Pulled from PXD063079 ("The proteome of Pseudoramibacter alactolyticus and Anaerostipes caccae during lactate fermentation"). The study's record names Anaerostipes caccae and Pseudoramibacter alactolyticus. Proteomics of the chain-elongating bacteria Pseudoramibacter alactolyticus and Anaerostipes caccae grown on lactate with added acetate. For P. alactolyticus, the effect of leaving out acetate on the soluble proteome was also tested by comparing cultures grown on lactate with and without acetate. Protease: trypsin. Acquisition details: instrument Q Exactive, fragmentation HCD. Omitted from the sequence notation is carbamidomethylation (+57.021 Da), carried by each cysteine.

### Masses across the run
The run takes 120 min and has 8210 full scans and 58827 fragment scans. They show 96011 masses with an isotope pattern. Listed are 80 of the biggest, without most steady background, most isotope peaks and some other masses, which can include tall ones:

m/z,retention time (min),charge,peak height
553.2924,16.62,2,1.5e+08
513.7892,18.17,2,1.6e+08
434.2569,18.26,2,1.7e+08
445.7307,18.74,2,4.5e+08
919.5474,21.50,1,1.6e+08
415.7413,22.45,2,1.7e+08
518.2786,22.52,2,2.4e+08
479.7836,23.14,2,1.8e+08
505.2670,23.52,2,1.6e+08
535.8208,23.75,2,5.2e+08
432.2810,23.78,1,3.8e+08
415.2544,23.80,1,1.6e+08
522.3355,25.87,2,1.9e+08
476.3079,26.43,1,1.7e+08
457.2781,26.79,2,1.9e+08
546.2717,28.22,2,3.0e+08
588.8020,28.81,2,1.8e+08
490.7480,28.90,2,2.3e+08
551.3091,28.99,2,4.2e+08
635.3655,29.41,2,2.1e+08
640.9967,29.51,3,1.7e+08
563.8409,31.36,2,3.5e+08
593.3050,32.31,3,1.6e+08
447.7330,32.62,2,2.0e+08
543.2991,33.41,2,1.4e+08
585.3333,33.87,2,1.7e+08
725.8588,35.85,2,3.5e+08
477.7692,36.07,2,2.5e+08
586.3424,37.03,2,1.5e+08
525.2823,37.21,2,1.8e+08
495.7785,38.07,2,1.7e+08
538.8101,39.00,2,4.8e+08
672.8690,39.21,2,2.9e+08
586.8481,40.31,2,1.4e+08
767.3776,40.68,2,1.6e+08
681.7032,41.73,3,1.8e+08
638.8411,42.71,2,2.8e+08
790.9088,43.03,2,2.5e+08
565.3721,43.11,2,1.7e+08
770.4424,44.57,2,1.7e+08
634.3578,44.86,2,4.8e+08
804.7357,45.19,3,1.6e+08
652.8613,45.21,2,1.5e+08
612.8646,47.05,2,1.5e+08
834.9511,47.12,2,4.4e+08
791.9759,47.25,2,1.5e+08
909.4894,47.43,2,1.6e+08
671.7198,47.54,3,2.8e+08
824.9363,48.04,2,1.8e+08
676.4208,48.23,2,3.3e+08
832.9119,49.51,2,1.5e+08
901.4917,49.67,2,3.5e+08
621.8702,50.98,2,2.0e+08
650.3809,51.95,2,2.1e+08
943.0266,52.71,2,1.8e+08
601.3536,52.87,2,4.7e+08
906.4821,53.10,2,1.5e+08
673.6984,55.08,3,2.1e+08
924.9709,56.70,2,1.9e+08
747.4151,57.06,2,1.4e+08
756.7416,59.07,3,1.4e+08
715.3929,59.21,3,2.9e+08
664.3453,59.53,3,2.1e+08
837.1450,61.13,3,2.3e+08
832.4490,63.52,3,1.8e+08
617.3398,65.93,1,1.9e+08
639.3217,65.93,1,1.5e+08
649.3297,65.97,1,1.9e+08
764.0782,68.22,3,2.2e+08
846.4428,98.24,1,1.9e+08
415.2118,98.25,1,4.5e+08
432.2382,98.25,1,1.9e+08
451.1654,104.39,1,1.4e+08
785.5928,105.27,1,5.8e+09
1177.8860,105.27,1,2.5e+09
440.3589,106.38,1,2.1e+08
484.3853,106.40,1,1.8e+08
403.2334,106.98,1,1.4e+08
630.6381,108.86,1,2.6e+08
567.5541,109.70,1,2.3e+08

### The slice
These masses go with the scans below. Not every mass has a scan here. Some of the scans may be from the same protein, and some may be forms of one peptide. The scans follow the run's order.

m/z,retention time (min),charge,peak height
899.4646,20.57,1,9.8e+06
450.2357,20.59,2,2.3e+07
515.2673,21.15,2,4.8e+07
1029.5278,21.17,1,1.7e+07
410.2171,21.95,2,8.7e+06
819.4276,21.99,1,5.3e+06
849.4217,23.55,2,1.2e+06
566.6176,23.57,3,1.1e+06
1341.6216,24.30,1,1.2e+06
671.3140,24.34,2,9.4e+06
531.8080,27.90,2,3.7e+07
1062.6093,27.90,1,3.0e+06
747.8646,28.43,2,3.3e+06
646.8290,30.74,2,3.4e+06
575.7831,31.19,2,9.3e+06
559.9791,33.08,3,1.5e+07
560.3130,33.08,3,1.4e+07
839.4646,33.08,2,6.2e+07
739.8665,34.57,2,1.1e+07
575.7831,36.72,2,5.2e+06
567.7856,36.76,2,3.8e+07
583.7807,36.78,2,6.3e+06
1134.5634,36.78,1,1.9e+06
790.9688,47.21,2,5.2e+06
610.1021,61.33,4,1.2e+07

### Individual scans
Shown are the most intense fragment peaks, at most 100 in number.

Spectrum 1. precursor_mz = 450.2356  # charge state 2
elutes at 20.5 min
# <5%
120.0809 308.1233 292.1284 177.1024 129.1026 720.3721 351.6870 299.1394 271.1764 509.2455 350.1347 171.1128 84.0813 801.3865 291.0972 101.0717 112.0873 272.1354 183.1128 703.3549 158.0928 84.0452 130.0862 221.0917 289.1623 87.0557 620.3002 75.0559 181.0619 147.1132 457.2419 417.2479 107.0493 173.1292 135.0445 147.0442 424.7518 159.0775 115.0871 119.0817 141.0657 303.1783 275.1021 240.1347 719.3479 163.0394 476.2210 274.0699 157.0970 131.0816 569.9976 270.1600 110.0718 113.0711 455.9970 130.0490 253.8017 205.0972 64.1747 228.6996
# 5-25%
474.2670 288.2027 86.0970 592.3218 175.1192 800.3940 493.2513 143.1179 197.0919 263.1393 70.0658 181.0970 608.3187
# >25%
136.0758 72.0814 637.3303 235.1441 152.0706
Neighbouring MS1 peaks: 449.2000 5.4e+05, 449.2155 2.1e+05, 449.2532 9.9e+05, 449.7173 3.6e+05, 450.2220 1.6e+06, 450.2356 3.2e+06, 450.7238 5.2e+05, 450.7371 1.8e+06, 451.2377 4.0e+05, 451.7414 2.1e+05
Identified fragments:
- 136.0758: Imm-Y
- 72.0814: Imm-V
- 637.3303: y5
- 235.1441: a2
- 474.2670: y4
- 288.2027: y2
- 86.0970: Imm-L/I
- 175.1192: y1
- 800.3940: y6
- 263.1393: b2
- 271.1764: y2-NH3
- 350.1347: internal-YGE
- 112.0873: Imm-R-NH3
- 158.0928: y1-NH3
- 84.0452: Imm-E-H2O
- 221.0917: internal-YG
- 620.3002: y5-NH3
- 457.2419: y4-NH3
- 417.2479: y3
Sequences that fit:
1) VYYGEIR (99%)
Source protein: Pyruvate, phosphate dikinase (ppdK, B0MAG9, Anaerostipes caccae)

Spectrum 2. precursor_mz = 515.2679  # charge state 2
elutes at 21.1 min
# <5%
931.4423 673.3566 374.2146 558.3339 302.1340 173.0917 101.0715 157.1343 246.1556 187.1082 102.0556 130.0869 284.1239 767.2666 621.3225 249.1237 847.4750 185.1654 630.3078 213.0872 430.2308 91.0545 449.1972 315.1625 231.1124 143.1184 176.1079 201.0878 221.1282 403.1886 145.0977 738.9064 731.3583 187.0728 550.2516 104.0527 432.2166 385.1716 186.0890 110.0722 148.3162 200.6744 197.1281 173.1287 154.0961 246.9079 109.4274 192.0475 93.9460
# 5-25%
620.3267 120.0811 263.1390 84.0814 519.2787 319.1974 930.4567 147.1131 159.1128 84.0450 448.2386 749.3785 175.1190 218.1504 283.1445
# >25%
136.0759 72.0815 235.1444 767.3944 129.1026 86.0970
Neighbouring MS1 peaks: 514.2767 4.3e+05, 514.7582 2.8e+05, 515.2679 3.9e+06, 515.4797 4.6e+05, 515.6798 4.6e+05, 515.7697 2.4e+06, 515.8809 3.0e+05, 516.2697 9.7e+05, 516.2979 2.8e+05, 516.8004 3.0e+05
Identified fragments:
- 136.0759: Imm-Y
- 72.0815: Imm-V
- 235.1444: a2
- 767.3944: y7
- 129.1026: y1-H2O
- 620.3267: y6
- 120.0811: Imm-F
- 263.1390: b2
- 84.0814: Imm-K-NH3
- 519.2787: y5
- 319.1974: y3
- 930.4567: y8
- 147.1131: y1
- 84.0450: Imm-E-H2O
- 448.2386: y4
- 749.3785: y7-H2O
- 218.1504: y2
- 302.1340: internal-TAE
- 173.0917: internal-TA
- 102.0556: Imm-E
- 130.0869: y1-NH3
- 284.1239: internal-TAE-H2O
- 249.1237: internal-FT
- 430.2308: y4-H2O
- 231.1124: internal-FT-H2O
- 201.0878: internal-AE
- 221.1282: internal-FT-CO
- 145.0977: internal-TA-CO
Sequences that fit:
1) VYFTAETAK (99%)
Source protein: Pyruvate, phosphate dikinase (ppdK, B0MAG9, Anaerostipes caccae)

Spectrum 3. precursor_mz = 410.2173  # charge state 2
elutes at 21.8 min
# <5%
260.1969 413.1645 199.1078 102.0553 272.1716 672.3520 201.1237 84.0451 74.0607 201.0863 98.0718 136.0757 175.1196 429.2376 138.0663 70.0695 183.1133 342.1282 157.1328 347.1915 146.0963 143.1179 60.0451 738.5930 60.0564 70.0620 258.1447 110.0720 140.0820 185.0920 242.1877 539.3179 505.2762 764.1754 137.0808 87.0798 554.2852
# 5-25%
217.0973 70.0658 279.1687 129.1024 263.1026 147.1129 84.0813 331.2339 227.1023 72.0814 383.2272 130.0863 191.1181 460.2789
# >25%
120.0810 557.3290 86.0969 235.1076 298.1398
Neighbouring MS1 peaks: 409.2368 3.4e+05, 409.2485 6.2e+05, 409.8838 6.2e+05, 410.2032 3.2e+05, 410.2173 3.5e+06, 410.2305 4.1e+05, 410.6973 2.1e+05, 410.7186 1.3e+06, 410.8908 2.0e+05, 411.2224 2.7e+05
Identified fragments:
- 120.0810: Imm-F
- 557.3290: y5
- 86.0969: Imm-L/I
- 235.1076: a2
- 298.1398: internal-PEA
- 70.0658: Imm-P
- 279.1687: y5(2+)
- 129.1024: y1-H2O
- 263.1026: b2
- 147.1129: y1
- 84.0813: Imm-K-NH3
- 331.2339: y3
- 227.1023: internal-PE
- 130.0863: y1-NH3
- 460.2789: y4
- 260.1969: y2
- 413.1645: internal-DPEA
- 199.1078: internal-PE-CO
- 102.0553: Imm-E
- 672.3520: y6
- 84.0451: Imm-E-H2O
- 201.0863: internal-EA
- 342.1282: internal-DPE
- 242.1877: y2-H2O
- 539.3179: y5-H2O
Sequences that fit:
1) FDPEAIK (99%)
Source protein: Pyruvate, phosphate dikinase (ppdK, B0MAG9, Anaerostipes caccae)

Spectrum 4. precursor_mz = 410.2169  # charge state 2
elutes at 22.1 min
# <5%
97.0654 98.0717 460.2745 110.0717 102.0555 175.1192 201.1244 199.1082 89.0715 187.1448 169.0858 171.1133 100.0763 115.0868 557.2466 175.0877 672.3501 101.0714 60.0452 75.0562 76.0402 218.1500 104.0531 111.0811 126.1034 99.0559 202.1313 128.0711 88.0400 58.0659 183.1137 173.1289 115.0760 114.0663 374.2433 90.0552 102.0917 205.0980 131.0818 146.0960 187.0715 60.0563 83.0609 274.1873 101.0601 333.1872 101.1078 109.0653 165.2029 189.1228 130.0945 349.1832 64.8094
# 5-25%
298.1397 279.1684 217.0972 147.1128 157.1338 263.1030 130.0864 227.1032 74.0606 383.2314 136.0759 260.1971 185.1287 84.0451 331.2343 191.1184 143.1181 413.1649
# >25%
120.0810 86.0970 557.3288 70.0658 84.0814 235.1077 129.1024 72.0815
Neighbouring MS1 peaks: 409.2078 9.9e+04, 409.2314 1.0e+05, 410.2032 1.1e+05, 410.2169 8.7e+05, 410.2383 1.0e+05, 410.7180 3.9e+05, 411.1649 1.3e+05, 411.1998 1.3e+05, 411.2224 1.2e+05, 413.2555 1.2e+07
Same precursor as scan 3 and at about the same time. The peaks in common include that scan's b2, y1, y2, y3, y4, y5, y5(2+) and y6.
Identified fragments:
- 120.0810: Imm-F
- 86.0970: Imm-L/I
- 557.3288: y5
- 70.0658: Imm-P
- 84.0814: Imm-K-NH3
- 235.1077: a2
- 129.1024: y1-H2O
- 298.1397: internal-PEA
- 279.1684: y5(2+)
- 147.1128: y1
- 157.1338: internal-AI-CO
- 263.1030: b2
- 130.0864: y1-NH3
- 227.1032: internal-PE
- 260.1971: y2
- 185.1287: internal-AI
- 84.0451: Imm-E-H2O
- 331.2343: y3
- 413.1649: internal-DPEA
- 460.2745: y4
- 102.0555: Imm-E
- 199.1082: internal-PE-CO
- 672.3501: y6
- 88.0400: Imm-D
- 101.1078: Imm-K
Sequences that fit:
1) FDPEAIK (99%)
Source protein: Pyruvate, phosphate dikinase (ppdK, B0MAG9, Anaerostipes caccae)

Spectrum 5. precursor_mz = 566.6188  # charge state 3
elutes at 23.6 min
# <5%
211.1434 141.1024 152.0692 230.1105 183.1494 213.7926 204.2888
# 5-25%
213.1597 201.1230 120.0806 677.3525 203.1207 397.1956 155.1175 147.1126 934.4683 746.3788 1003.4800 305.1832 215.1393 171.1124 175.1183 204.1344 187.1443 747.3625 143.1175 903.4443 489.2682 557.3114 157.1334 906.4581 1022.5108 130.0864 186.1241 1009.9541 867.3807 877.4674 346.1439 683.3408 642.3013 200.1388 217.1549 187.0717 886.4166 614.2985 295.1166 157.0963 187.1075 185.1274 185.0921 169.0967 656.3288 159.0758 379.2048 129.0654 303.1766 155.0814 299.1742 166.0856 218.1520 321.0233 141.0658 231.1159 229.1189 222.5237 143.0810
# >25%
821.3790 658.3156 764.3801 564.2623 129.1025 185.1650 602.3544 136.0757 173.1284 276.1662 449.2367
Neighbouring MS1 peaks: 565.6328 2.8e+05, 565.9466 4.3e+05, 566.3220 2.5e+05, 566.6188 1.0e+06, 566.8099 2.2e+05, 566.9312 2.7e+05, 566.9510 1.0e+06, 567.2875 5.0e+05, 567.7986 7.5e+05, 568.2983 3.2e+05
Identified fragments:
- 821.3790: b7
- 658.3156: b6
- 764.3801: y8
- 564.2623: y6
- 129.1025: y1-H2O
- 136.0757: Imm-Y
- 173.1284: a2
- 449.2367: y5
- 201.1230: b2
- 677.3525: y7
- 147.1126: y1
- 934.4683: b8
- 746.3788: y8-H2O
- 1003.4800: b9-H2O
- 305.1832: y3
- 204.1344: y2
- 747.3625: y8-NH3
- 1022.5108: y10-H2O
- 130.0864: y1-NH3
- 186.1241: y2-H2O
- 877.4674: y9
- 187.0717: internal-EG
- 187.1075: y2-NH3
- 159.0758: internal-TG
- 141.0658: internal-TG-H2O
- 229.1189: internal-ID
Sequences that fit:
1) TVREGDYISIDGSTGK (99%)
Source protein: Pyruvate, phosphate dikinase (ppdK, B0MAG9, Anaerostipes caccae)

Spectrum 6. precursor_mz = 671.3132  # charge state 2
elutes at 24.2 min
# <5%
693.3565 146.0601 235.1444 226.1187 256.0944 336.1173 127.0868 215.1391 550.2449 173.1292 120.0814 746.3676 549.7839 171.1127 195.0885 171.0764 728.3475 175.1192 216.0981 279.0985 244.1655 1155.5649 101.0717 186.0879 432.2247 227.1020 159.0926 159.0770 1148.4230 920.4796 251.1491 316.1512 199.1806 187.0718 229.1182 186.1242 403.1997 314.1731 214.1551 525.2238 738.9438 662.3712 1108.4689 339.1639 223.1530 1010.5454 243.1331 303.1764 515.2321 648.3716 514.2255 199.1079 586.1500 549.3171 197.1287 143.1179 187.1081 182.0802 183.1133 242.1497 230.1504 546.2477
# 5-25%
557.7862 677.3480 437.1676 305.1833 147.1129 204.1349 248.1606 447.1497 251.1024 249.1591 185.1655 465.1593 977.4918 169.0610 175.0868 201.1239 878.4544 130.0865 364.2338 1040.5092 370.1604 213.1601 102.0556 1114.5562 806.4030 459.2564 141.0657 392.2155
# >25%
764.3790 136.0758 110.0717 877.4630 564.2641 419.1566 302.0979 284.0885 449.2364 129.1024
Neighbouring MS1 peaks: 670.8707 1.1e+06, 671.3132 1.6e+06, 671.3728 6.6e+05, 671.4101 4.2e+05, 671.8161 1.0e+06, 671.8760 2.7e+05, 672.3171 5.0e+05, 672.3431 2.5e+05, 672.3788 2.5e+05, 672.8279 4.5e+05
Compared with scan 5, this peptide measures about 356.22 Da lighter. Shared peaks include scan 5's y1, y2, y3, y5, y6, y7, y8 and y9. Moved by the same mass: scan 5's b6 to 302.0979 (b3 here), b7 to 465.1593 (b4 here).
Identified fragments:
- 764.3790: y8
- 136.0758: Imm-Y
- 877.4630: y9
- 564.2641: y6
- 302.0979: b3
- 284.0885: b3-H2O
- 449.2364: y5
- 129.1024: y1-H2O
- 677.3480: y7
- 437.1676: a4
- 305.1833: y3
- 147.1129: y1
- 204.1349: y2
- 447.1497: b4-H2O
- 251.1024: internal-DY-CO
- 465.1593: b4
- 169.0610: b2-H2O
- 201.1239: internal-IS
- 130.0865: y1-NH3
- 102.0556: a1
- 392.2155: y4
- 336.1173: internal-GDY
- 173.1292: internal-IS-CO
- 746.3676: y8-H2O
- 279.0985: internal-DY
- 1155.5649: y11
- 159.0770: a2
- 316.1512: internal-SID
- 187.0718: b2
- 229.1182: internal-ID
- 186.1242: y2-H2O
- 187.1081: y2-NH3
- 183.1133: internal-IS-H2O
- 546.2477: y6-H2O
Sequences that fit:
1) EGDYISIDGSTGK (99%)
Source protein: Pyruvate, phosphate dikinase (ppdK, B0MAG9, Anaerostipes caccae)

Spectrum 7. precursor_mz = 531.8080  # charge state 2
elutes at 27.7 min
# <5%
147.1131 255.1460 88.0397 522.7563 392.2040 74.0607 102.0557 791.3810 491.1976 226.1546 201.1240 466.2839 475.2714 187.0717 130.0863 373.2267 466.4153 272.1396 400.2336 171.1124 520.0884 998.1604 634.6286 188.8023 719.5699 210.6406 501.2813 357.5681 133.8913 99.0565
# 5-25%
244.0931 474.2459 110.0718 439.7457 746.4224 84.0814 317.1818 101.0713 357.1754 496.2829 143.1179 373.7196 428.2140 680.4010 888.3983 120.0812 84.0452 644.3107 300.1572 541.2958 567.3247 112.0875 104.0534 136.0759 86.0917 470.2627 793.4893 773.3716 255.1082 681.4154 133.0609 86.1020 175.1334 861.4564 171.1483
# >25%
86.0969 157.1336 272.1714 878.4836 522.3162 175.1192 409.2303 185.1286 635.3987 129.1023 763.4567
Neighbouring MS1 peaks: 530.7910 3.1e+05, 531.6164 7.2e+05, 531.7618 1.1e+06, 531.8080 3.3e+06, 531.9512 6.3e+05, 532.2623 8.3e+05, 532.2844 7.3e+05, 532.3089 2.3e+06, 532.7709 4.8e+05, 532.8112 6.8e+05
Identified fragments:
- 86.0969: Imm-L/I
- 157.1336: a2
- 272.1714: y2
- 878.4836: y7
- 522.3162: y4
- 175.1192: y1
- 409.2303: y3
- 185.1286: b2
- 635.3987: y5
- 763.4567: y6
- 244.0931: internal-DQ
- 110.0718: Imm-H
- 439.7457: y7(2+)
- 101.0713: Imm-Q
- 357.1754: internal-LDQ
- 496.2829: y8(2+)
- 373.7196: y6-NH3(2+)
- 428.2140: b4
- 84.0452: Imm-Q-NH3
- 300.1572: b3
- 541.2958: b5
- 112.0875: Imm-R-NH3
- 470.2627: internal-LDQL
- 861.4564: y7-NH3
- 255.1460: y2-NH3
- 88.0397: Imm-D
- 392.2040: y3-NH3
Sequences that fit:
1) ALDQLLHPR (99%)
Source protein: Pyruvate, phosphate dikinase (ppdK, B0MAG9, Anaerostipes caccae)

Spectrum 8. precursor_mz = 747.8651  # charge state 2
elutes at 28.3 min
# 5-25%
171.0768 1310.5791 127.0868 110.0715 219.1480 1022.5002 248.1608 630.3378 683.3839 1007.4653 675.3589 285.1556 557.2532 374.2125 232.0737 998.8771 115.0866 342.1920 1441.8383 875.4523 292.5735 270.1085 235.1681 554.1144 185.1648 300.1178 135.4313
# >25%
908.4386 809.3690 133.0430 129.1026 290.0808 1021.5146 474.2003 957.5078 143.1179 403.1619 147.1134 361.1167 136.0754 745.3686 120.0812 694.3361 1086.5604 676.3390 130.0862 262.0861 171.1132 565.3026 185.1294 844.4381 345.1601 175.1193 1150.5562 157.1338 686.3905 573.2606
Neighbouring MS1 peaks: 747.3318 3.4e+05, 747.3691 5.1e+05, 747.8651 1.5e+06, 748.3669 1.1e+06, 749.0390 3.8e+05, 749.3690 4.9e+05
Identified fragments:
- 908.4386: y8
- 809.3690: y7
- 133.0430: Imm-C(cam)
- 129.1026: y1-H2O
- 1021.5146: y9
- 474.2003: b4
- 403.1619: internal-CEL
- 147.1134: y1
- 361.1167: internal-ACE
- 745.3686: y7-CH4SO
- 694.3361: y6
- 1086.5604: y10-CH4SO
- 676.3390: y6-H2O
- 130.0862: y1-NH3
- 565.3026: y5
- 185.1294: b2
- 844.4381: y8-CH4SO
- 345.1601: b3
- 1150.5562: y10
- 157.1338: a2
- 1310.5791: y11
- 248.1608: y2
Sequences that fit:
1) IACELVDEGM(ox)ITK (99%)
Source protein: Pyruvate, phosphate dikinase (ppdK, B0MAG9, Anaerostipes caccae)

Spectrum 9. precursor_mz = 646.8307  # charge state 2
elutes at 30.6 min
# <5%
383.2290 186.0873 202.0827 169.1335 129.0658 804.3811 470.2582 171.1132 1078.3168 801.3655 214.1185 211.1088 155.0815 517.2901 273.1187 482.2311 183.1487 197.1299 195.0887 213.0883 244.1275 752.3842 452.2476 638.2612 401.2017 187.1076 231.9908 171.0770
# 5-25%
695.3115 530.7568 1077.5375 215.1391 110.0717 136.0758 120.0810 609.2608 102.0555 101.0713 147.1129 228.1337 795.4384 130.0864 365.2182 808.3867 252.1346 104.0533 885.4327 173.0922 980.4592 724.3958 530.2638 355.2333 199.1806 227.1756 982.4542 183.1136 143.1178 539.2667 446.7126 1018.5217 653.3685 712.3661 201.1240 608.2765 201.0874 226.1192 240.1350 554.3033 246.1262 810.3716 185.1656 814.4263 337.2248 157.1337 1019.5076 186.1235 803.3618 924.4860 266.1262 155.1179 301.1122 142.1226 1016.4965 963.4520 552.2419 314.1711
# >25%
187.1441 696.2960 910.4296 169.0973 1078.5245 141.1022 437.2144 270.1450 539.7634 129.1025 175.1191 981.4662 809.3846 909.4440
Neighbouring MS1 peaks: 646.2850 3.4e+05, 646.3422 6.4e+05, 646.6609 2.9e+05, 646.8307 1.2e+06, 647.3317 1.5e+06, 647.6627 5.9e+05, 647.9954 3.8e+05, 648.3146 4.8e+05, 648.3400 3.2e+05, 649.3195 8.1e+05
Identified fragments:
- 187.1441: a2
- 696.2960: y6
- 910.4296: y8
- 169.0973: internal-PA
- 1078.5245: y10
- 141.1022: internal-PA-CO
- 437.2144: y3
- 270.1450: internal-PAT
- 539.7634: y10(2+)
- 175.1191: y1
- 981.4662: y9
- 809.3846: y7
- 530.7568: y10-H2O(2+)
- 215.1391: b2
- 120.0810: Imm-F
- 609.2608: y5
- 365.2182: b4-H2O
- 252.1346: internal-PAT-H2O
- 173.0922: internal-AT
- 355.2333: a4
- 183.1136: internal-IS-H2O
- 446.7126: y8-H2O(2+)
- 201.1240: internal-IS
- 963.4520: y9-H2O
- 552.2419: y4
- 383.2290: b4
- 470.2582: internal-PATIS
- 155.0815: internal-AT-H2O
- 273.1187: y2-NH3
- 482.2311: y9-H2O(2+)
- 197.1299: b2-H2O
Sequences that fit:
1) TIPATISGN(deam)FDR (99%)
Source protein: Pyruvate, phosphate dikinase (ppdK, B0MAG9, Anaerostipes caccae)

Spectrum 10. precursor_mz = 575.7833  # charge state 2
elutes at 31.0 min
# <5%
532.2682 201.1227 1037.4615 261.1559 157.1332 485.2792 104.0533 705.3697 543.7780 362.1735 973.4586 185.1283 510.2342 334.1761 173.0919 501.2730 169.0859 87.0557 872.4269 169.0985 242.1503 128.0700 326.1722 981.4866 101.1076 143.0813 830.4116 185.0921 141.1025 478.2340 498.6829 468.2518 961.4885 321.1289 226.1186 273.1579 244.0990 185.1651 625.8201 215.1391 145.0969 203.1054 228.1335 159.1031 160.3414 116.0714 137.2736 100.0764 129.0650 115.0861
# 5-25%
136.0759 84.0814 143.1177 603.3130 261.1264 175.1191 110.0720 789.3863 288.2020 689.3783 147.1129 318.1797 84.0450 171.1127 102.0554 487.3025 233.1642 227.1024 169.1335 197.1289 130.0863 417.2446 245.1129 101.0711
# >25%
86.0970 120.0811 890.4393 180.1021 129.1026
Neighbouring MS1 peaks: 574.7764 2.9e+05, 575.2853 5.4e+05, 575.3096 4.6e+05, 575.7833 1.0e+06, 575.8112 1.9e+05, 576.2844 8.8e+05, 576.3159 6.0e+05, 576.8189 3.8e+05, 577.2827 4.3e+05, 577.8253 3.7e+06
Identified fragments:
- 86.0970: Imm-L/I
- 890.4393: y7
- 603.3130: y5
- 261.1264: b2
- 175.1191: y1
- 789.3863: y6
- 288.2020: y2
- 84.0450: Imm-E-H2O
- 102.0554: Imm-E
- 197.1289: b2-CH4SO
- 417.2446: y3
- 532.2682: y4
- 1037.4615: y8
- 104.0533: Imm-M
- 543.7780: precursor-CH4SO(2+)
- 362.1735: b3
- 510.2342: y8-H2O(2+)
- 334.1761: a3
- 872.4269: y7-H2O
Sequences that fit:
1) IM(ox)TWADEIR (99%)
Source protein: Pyruvate, phosphate dikinase (ppdK, B0MAG9, Anaerostipes caccae)

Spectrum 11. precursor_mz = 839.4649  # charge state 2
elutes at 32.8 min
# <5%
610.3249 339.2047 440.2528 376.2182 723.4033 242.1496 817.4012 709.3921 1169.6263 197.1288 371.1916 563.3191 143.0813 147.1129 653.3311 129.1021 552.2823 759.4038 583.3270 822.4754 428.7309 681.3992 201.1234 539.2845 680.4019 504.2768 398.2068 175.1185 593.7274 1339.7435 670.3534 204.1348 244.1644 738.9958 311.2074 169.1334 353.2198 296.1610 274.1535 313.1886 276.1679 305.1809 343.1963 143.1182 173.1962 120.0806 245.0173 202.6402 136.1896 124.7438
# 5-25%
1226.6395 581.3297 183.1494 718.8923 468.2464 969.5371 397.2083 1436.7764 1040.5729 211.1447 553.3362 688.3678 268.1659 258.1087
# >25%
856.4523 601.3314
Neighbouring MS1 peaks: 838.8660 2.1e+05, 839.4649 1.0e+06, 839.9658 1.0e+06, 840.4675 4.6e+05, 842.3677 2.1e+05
Identified fragments:
- 856.4523: y10
- 601.3314: y7
- 1226.6395: y14
- 581.3297: internal-PIGEAL
- 183.1494: internal-PI-CO
- 718.8923: y16(2+)
- 468.2464: internal-PIGEA
- 969.5371: y11
- 397.2083: internal-PIGE
- 1436.7764: y16
- 1040.5729: y12
- 211.1447: internal-PI
- 688.3678: y8
- 268.1659: internal-AVP
- 258.1087: internal-GEA
- 339.2047: b4
- 376.2182: y4
- 242.1496: b3
- 709.3921: b8
- 1169.6263: y13
- 197.1288: internal-VP
- 371.1916: y9-H2O(2+)
- 143.0813: b2
- 147.1129: y1
- 129.1021: y1-H2O
- 759.4038: y9
- 583.3270: y7-H2O
- 822.4754: b9
- 428.7309: y10(2+)
- 504.2768: y6
- 398.2068: internal-PGAAT
- 1339.7435: y15
- 670.3534: y15(2+)
- 204.1348: y2
- 311.2074: a4
- 169.1334: internal-VP-CO
- 353.2198: internal-ALPA
- 305.1809: y3
Sequences that fit:
1) AAVPIGEALPASPGAATGK (99%)
Source protein: Pyruvate, phosphate dikinase (ppdK, B0MAG9, Anaerostipes caccae)

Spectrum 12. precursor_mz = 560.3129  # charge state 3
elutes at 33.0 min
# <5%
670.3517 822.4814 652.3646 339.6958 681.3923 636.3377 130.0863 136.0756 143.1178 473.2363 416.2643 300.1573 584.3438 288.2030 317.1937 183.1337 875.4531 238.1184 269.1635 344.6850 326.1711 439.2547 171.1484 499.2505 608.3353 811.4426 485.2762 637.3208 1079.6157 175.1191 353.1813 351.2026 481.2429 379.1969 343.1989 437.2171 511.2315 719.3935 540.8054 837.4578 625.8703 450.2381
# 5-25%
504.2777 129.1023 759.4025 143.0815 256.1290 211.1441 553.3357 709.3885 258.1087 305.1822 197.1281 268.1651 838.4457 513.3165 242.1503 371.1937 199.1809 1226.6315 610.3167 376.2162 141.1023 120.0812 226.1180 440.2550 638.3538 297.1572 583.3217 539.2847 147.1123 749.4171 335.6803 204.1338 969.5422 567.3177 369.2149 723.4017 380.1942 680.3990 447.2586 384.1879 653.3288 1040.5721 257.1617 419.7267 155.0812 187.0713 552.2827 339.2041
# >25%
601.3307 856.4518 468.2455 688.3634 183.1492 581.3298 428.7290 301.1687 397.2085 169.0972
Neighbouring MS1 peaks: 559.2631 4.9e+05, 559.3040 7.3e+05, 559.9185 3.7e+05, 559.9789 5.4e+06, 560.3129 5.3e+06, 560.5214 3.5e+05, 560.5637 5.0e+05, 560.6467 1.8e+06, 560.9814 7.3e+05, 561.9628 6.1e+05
Identified fragments:
- 601.3307: y7
- 856.4518: y10
- 468.2455: internal-PIGEA
- 688.3634: y8
- 183.1492: internal-PI-CO
- 581.3298: internal-PIGEAL
- 428.7290: y10(2+)
- 301.1687: y7(2+)
- 397.2085: internal-PIGE
- 169.0972: internal-PA
- 504.2777: y6
- 129.1023: y1-H2O
- 759.4025: y9
- 143.0815: b2
- 256.1290: internal-PAS
- 211.1441: internal-PI
- 709.3885: b8
- 258.1087: internal-GEA
- 305.1822: y3
- 197.1281: internal-VP
- 268.1651: internal-AVP
- 838.4457: y10-H2O
- 242.1503: b3
- 371.1937: y9-H2O(2+)
- 1226.6315: y14
- 376.2162: y4
- 141.1023: internal-PA-CO
- 226.1180: internal-PGA
- 638.3538: b7
- 297.1572: internal-PGAA
- 583.3217: y7-H2O
- 147.1123: y1
- 335.6803: y8-H2O(2+)
- 204.1338: y2
- 969.5422: y11
- 369.2149: internal-LPAS
- 447.2586: y5
- 1040.5721: y12
- 419.7267: y10-H2O(2+)
- 155.0812: internal-PG
- 187.0713: internal-GE
- 339.2041: b4
- 822.4814: b9
- 681.3923: a8
- 130.0863: y1-NH3
- 300.1573: internal-IGE
- 238.1184: internal-PAS-H2O
- 344.6850: y8(2+)
- 485.2762: y11(2+)
- 353.1813: internal-PASP
- 481.2429: internal-PASPGA
Sequences that fit:
1) AAVPIGEALPASPGAATGK selected as M+1 (99%)
Source protein: Pyruvate, phosphate dikinase (ppdK, B0MAG9, Anaerostipes caccae)

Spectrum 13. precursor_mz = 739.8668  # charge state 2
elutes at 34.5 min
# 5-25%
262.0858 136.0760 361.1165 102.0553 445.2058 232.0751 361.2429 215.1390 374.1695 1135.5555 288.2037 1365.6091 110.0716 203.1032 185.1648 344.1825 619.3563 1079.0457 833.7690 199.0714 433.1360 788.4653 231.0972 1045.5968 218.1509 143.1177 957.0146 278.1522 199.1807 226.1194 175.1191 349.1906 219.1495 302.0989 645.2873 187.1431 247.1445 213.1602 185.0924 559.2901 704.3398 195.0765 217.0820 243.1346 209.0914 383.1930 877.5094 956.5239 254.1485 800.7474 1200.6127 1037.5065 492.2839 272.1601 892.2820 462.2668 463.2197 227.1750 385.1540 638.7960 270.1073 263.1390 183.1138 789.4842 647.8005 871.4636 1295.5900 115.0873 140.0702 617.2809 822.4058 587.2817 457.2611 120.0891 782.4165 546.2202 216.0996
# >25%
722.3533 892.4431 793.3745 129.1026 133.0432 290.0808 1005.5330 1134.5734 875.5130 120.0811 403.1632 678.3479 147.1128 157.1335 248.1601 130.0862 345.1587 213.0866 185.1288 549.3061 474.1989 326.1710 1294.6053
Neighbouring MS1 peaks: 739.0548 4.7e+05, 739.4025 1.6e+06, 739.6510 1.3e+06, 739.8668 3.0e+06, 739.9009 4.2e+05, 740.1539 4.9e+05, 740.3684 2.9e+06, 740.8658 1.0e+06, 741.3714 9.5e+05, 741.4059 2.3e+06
Against scan 8, the neutral mass is about 16.00 Da lighter. Recurring here: that scan's b2, b3, b4, y1 and y2. Moved by the same mass: that scan's y5 to 549.3061, y6 to 678.3479, y7 to 793.3745, y8 to 892.4431, y9 to 1005.5330.
Identified fragments:
- 892.4431: y8
- 793.3745: y7
- 129.1026: y1-H2O
- 133.0432: Imm-C(cam)
- 1005.5330: y9
- 1134.5734: y10
- 403.1632: internal-CEL
- 678.3479: y6
- 147.1128: y1
- 157.1335: a2
- 248.1601: y2
- 130.0862: y1-NH3
- 345.1587: b3
- 185.1288: b2
- 549.3061: y5
- 474.1989: b4
- 1294.6053: y11
- 361.1165: internal-ACE
- 102.0553: Imm-E
- 361.2429: y3
- 433.1360: internal-DEGM
- 302.0989: internal-DEG
- 559.2901: a5
- 492.2839: y4
- 385.1540: internal-CEL-H2O
- 638.7960: y11-H2O(2+)
- 647.8005: y11(2+)
- 587.2817: b5
Sequences that fit:
1) IACELVDEGMITK (99%)
Source protein: Pyruvate, phosphate dikinase (ppdK, B0MAG9, Anaerostipes caccae)

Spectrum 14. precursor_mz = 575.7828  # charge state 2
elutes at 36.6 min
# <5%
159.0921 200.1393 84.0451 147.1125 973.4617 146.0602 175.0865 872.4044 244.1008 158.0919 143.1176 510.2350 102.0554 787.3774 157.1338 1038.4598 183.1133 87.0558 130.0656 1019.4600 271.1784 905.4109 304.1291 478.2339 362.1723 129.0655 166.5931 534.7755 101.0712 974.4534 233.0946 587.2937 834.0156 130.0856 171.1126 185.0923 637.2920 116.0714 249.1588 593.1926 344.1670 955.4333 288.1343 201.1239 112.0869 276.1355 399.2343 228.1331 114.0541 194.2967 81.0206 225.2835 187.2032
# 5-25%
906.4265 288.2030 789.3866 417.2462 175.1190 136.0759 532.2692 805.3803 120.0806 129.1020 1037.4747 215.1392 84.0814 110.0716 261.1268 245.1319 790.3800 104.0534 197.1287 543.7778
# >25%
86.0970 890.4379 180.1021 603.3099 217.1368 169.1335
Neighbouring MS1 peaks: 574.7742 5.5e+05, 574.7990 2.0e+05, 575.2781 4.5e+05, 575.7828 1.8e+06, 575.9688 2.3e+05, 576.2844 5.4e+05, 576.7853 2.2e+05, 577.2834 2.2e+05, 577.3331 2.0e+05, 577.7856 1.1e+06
The same precursor as scan 10, but 6 min later. The peaks in common include that scan's y1, y2, y3, y4, y5, y6, y7 and y8.
Identified fragments:
- 86.0970: Imm-L/I
- 890.4379: y7
- 603.3099: y5
- 288.2030: y2
- 789.3866: y6
- 417.2462: y3
- 175.1190: y1
- 532.2692: y4
- 1037.4747: y8
- 261.1268: b2
- 104.0534: Imm-M
- 197.1287: b2-CH4SO
- 159.0921: Imm-W
- 84.0451: Imm-E-H2O
- 158.0919: y1-NH3
- 510.2350: y8-H2O(2+)
- 102.0554: Imm-E
- 1019.4600: y8-H2O
- 271.1784: y2-NH3
- 362.1723: b3
- 344.1670: b3-H2O
- 288.1343: internal-TW
- 112.0869: Imm-R-NH3
- 399.2343: y3-H2O
Sequences that fit:
1) IM(ox)TWADEIR (99%)
Source protein: Pyruvate, phosphate dikinase (ppdK, B0MAG9, Anaerostipes caccae)

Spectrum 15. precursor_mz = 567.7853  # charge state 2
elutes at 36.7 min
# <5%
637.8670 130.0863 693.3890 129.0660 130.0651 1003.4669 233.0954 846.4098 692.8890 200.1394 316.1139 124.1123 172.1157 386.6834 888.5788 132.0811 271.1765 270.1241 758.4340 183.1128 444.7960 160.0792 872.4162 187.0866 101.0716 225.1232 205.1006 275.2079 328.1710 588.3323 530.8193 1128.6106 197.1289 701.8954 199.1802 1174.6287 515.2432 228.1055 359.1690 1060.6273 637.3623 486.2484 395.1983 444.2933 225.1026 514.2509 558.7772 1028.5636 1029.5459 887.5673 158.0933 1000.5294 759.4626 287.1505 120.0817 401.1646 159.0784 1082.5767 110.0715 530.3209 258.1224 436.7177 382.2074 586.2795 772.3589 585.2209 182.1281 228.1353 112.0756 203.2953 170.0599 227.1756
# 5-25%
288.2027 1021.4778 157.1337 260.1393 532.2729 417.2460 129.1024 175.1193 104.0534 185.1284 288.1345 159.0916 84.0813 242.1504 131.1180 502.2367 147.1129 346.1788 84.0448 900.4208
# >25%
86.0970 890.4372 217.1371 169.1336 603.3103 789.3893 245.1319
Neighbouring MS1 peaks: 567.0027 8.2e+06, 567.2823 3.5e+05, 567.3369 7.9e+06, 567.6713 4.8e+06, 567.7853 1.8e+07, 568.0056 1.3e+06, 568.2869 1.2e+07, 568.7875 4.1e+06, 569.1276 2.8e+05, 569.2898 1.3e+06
Compared with scan 14, this peptide measures about 15.99 Da lighter. The peaks in common include that scan's y1, y2, y3, y4, y5, y6 and y7. Moved by the same mass: that scan's b2 to 245.1319, b3 to 346.1788, y8 to 1021.4778.
Identified fragments:
- 86.0970: Imm-L/I
- 890.4372: y7
- 217.1371: a2
- 603.3103: y5
- 789.3893: y6
- 245.1319: b2
- 288.2027: y2
- 1021.4778: y8
- 260.1393: internal-TW-CO
- 532.2729: y4
- 417.2460: y3
- 175.1193: y1
- 104.0534: Imm-M
- 288.1345: internal-TW
- 159.0916: Imm-W
- 502.2367: y8-H2O(2+)
- 346.1788: b3
- 84.0448: Imm-E-H2O
- 1003.4669: y8-H2O
- 233.0954: internal-MT
- 316.1139: internal-ADE
- 386.6834: y6-NH3(2+)
- 271.1765: y2-NH3
- 270.1241: internal-TW-H2O
- 205.1006: internal-MT-CO
- 328.1710: b3-H2O
- 515.2432: y4-NH3
- 359.1690: internal-TWA
- 395.1983: y6(2+)
- 514.2509: b4-H2O
- 558.7772: precursor-H2O(2+)
- 158.0933: y1-NH3
- 258.1224: internal-WA
- 436.7177: y7-H2O(2+)
- 586.2795: y5-NH3
- 772.3589: y6-NH3
Sequences that fit:
1) IMTWADEIR (99%)
Source protein: Pyruvate, phosphate dikinase (ppdK, B0MAG9, Anaerostipes caccae)

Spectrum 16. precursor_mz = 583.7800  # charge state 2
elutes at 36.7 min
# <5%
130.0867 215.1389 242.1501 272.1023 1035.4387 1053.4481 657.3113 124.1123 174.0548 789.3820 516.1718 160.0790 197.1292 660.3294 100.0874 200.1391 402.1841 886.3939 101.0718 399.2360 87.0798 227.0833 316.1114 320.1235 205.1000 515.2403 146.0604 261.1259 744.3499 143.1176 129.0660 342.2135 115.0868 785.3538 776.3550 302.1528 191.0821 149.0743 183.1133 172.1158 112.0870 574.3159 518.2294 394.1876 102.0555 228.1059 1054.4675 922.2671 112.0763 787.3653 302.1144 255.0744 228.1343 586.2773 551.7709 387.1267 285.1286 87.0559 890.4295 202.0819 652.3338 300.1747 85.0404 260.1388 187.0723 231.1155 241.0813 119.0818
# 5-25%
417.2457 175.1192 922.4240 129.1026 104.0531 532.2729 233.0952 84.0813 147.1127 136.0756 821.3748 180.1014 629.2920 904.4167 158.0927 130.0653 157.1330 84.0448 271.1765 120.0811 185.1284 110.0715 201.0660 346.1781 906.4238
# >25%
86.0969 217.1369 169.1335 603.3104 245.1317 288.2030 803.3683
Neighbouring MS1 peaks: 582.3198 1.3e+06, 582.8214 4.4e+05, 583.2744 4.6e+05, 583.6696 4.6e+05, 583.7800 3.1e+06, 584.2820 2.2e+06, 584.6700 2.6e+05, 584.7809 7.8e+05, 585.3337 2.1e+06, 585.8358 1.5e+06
Against scan 15, the neutral mass is about 31.99 Da heavier. Recurring here: that scan's b2, b3, y1, y2, y3, y4 and y5. Shifted by that mass: that scan's y6 to 821.3748, y7 to 922.4240.
Identified fragments:
- 86.0969: Imm-L/I
- 217.1369: a2
- 603.3104: y5
- 245.1317: b2
- 288.2030: y2
- 803.3683: y6-H2O
- 417.2457: y3
- 175.1192: y1
- 922.4240: y7
- 104.0531: Imm-M
- 532.2729: y4
- 233.0952: internal-MT
- 821.3748: y6
- 904.4167: y7-H2O
- 158.0927: y1-NH3
- 84.0448: Imm-E-H2O
- 271.1765: y2-NH3
- 346.1781: b3
- 402.1841: y6-H2O(2+)
- 399.2360: y3-H2O
- 316.1114: internal-ADE
- 320.1235: internal-TW(diox)
- 205.1000: internal-MT-CO
- 515.2403: y4-NH3
- 112.0870: Imm-R-NH3
- 518.2294: y8-H2O(2+)
- 102.0555: Imm-E
- 302.1144: internal-TW(diox)-H2O
- 586.2773: y5-NH3
- 187.0723: internal-AD
Sequences that fit:
1) IMTW(diox)ADEIR (90%)
Source protein: Pyruvate, phosphate dikinase (ppdK, B0MAG9, Anaerostipes caccae)

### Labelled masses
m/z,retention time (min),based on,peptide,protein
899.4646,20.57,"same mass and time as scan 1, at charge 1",VYYGEIR,ppdK
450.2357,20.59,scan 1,VYYGEIR,ppdK
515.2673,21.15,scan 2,VYFTAETAK,ppdK
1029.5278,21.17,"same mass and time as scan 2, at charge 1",VYFTAETAK,ppdK
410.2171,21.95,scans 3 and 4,FDPEAIK,ppdK
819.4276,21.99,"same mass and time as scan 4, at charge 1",FDPEAIK,ppdK
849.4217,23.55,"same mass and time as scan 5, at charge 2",TVREGDYISIDGSTGK,ppdK
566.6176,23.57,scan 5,TVREGDYISIDGSTGK,ppdK
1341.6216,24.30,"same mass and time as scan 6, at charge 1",EGDYISIDGSTGK,ppdK
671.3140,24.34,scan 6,EGDYISIDGSTGK,ppdK
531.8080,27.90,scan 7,ALDQLLHPR,ppdK
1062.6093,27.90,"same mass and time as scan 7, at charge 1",ALDQLLHPR,ppdK
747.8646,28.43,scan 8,IACELVDEGM(ox)ITK,ppdK
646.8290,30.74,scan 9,TIPATISGN(deam)FDR,ppdK
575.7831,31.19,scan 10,IM(ox)TWADEIR,ppdK
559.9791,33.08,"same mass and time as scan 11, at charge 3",AAVPIGEALPASPGAATGK,ppdK
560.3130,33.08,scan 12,AAVPIGEALPASPGAATGK selected as M+1,ppdK
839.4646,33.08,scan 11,AAVPIGEALPASPGAATGK,ppdK
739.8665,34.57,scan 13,IACELVDEGMITK,ppdK
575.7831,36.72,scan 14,IM(ox)TWADEIR,ppdK
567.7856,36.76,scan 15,IMTWADEIR,ppdK
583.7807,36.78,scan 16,IMTW(diox)ADEIR,ppdK
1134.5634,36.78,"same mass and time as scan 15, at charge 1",IMTWADEIR,ppdK
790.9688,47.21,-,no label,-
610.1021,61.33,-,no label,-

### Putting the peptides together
- Scans 1, 2, 3, 4, 5, 6, 7, 8, 9, 10, 11, 12, 13, 14, 15 and 16: 10 peptides of Pyruvate, phosphate dikinase (ppdK, B0MAG9, Anaerostipes caccae). These scans cover residues 349-361, 372-415 and 489-532 of its 874 residues.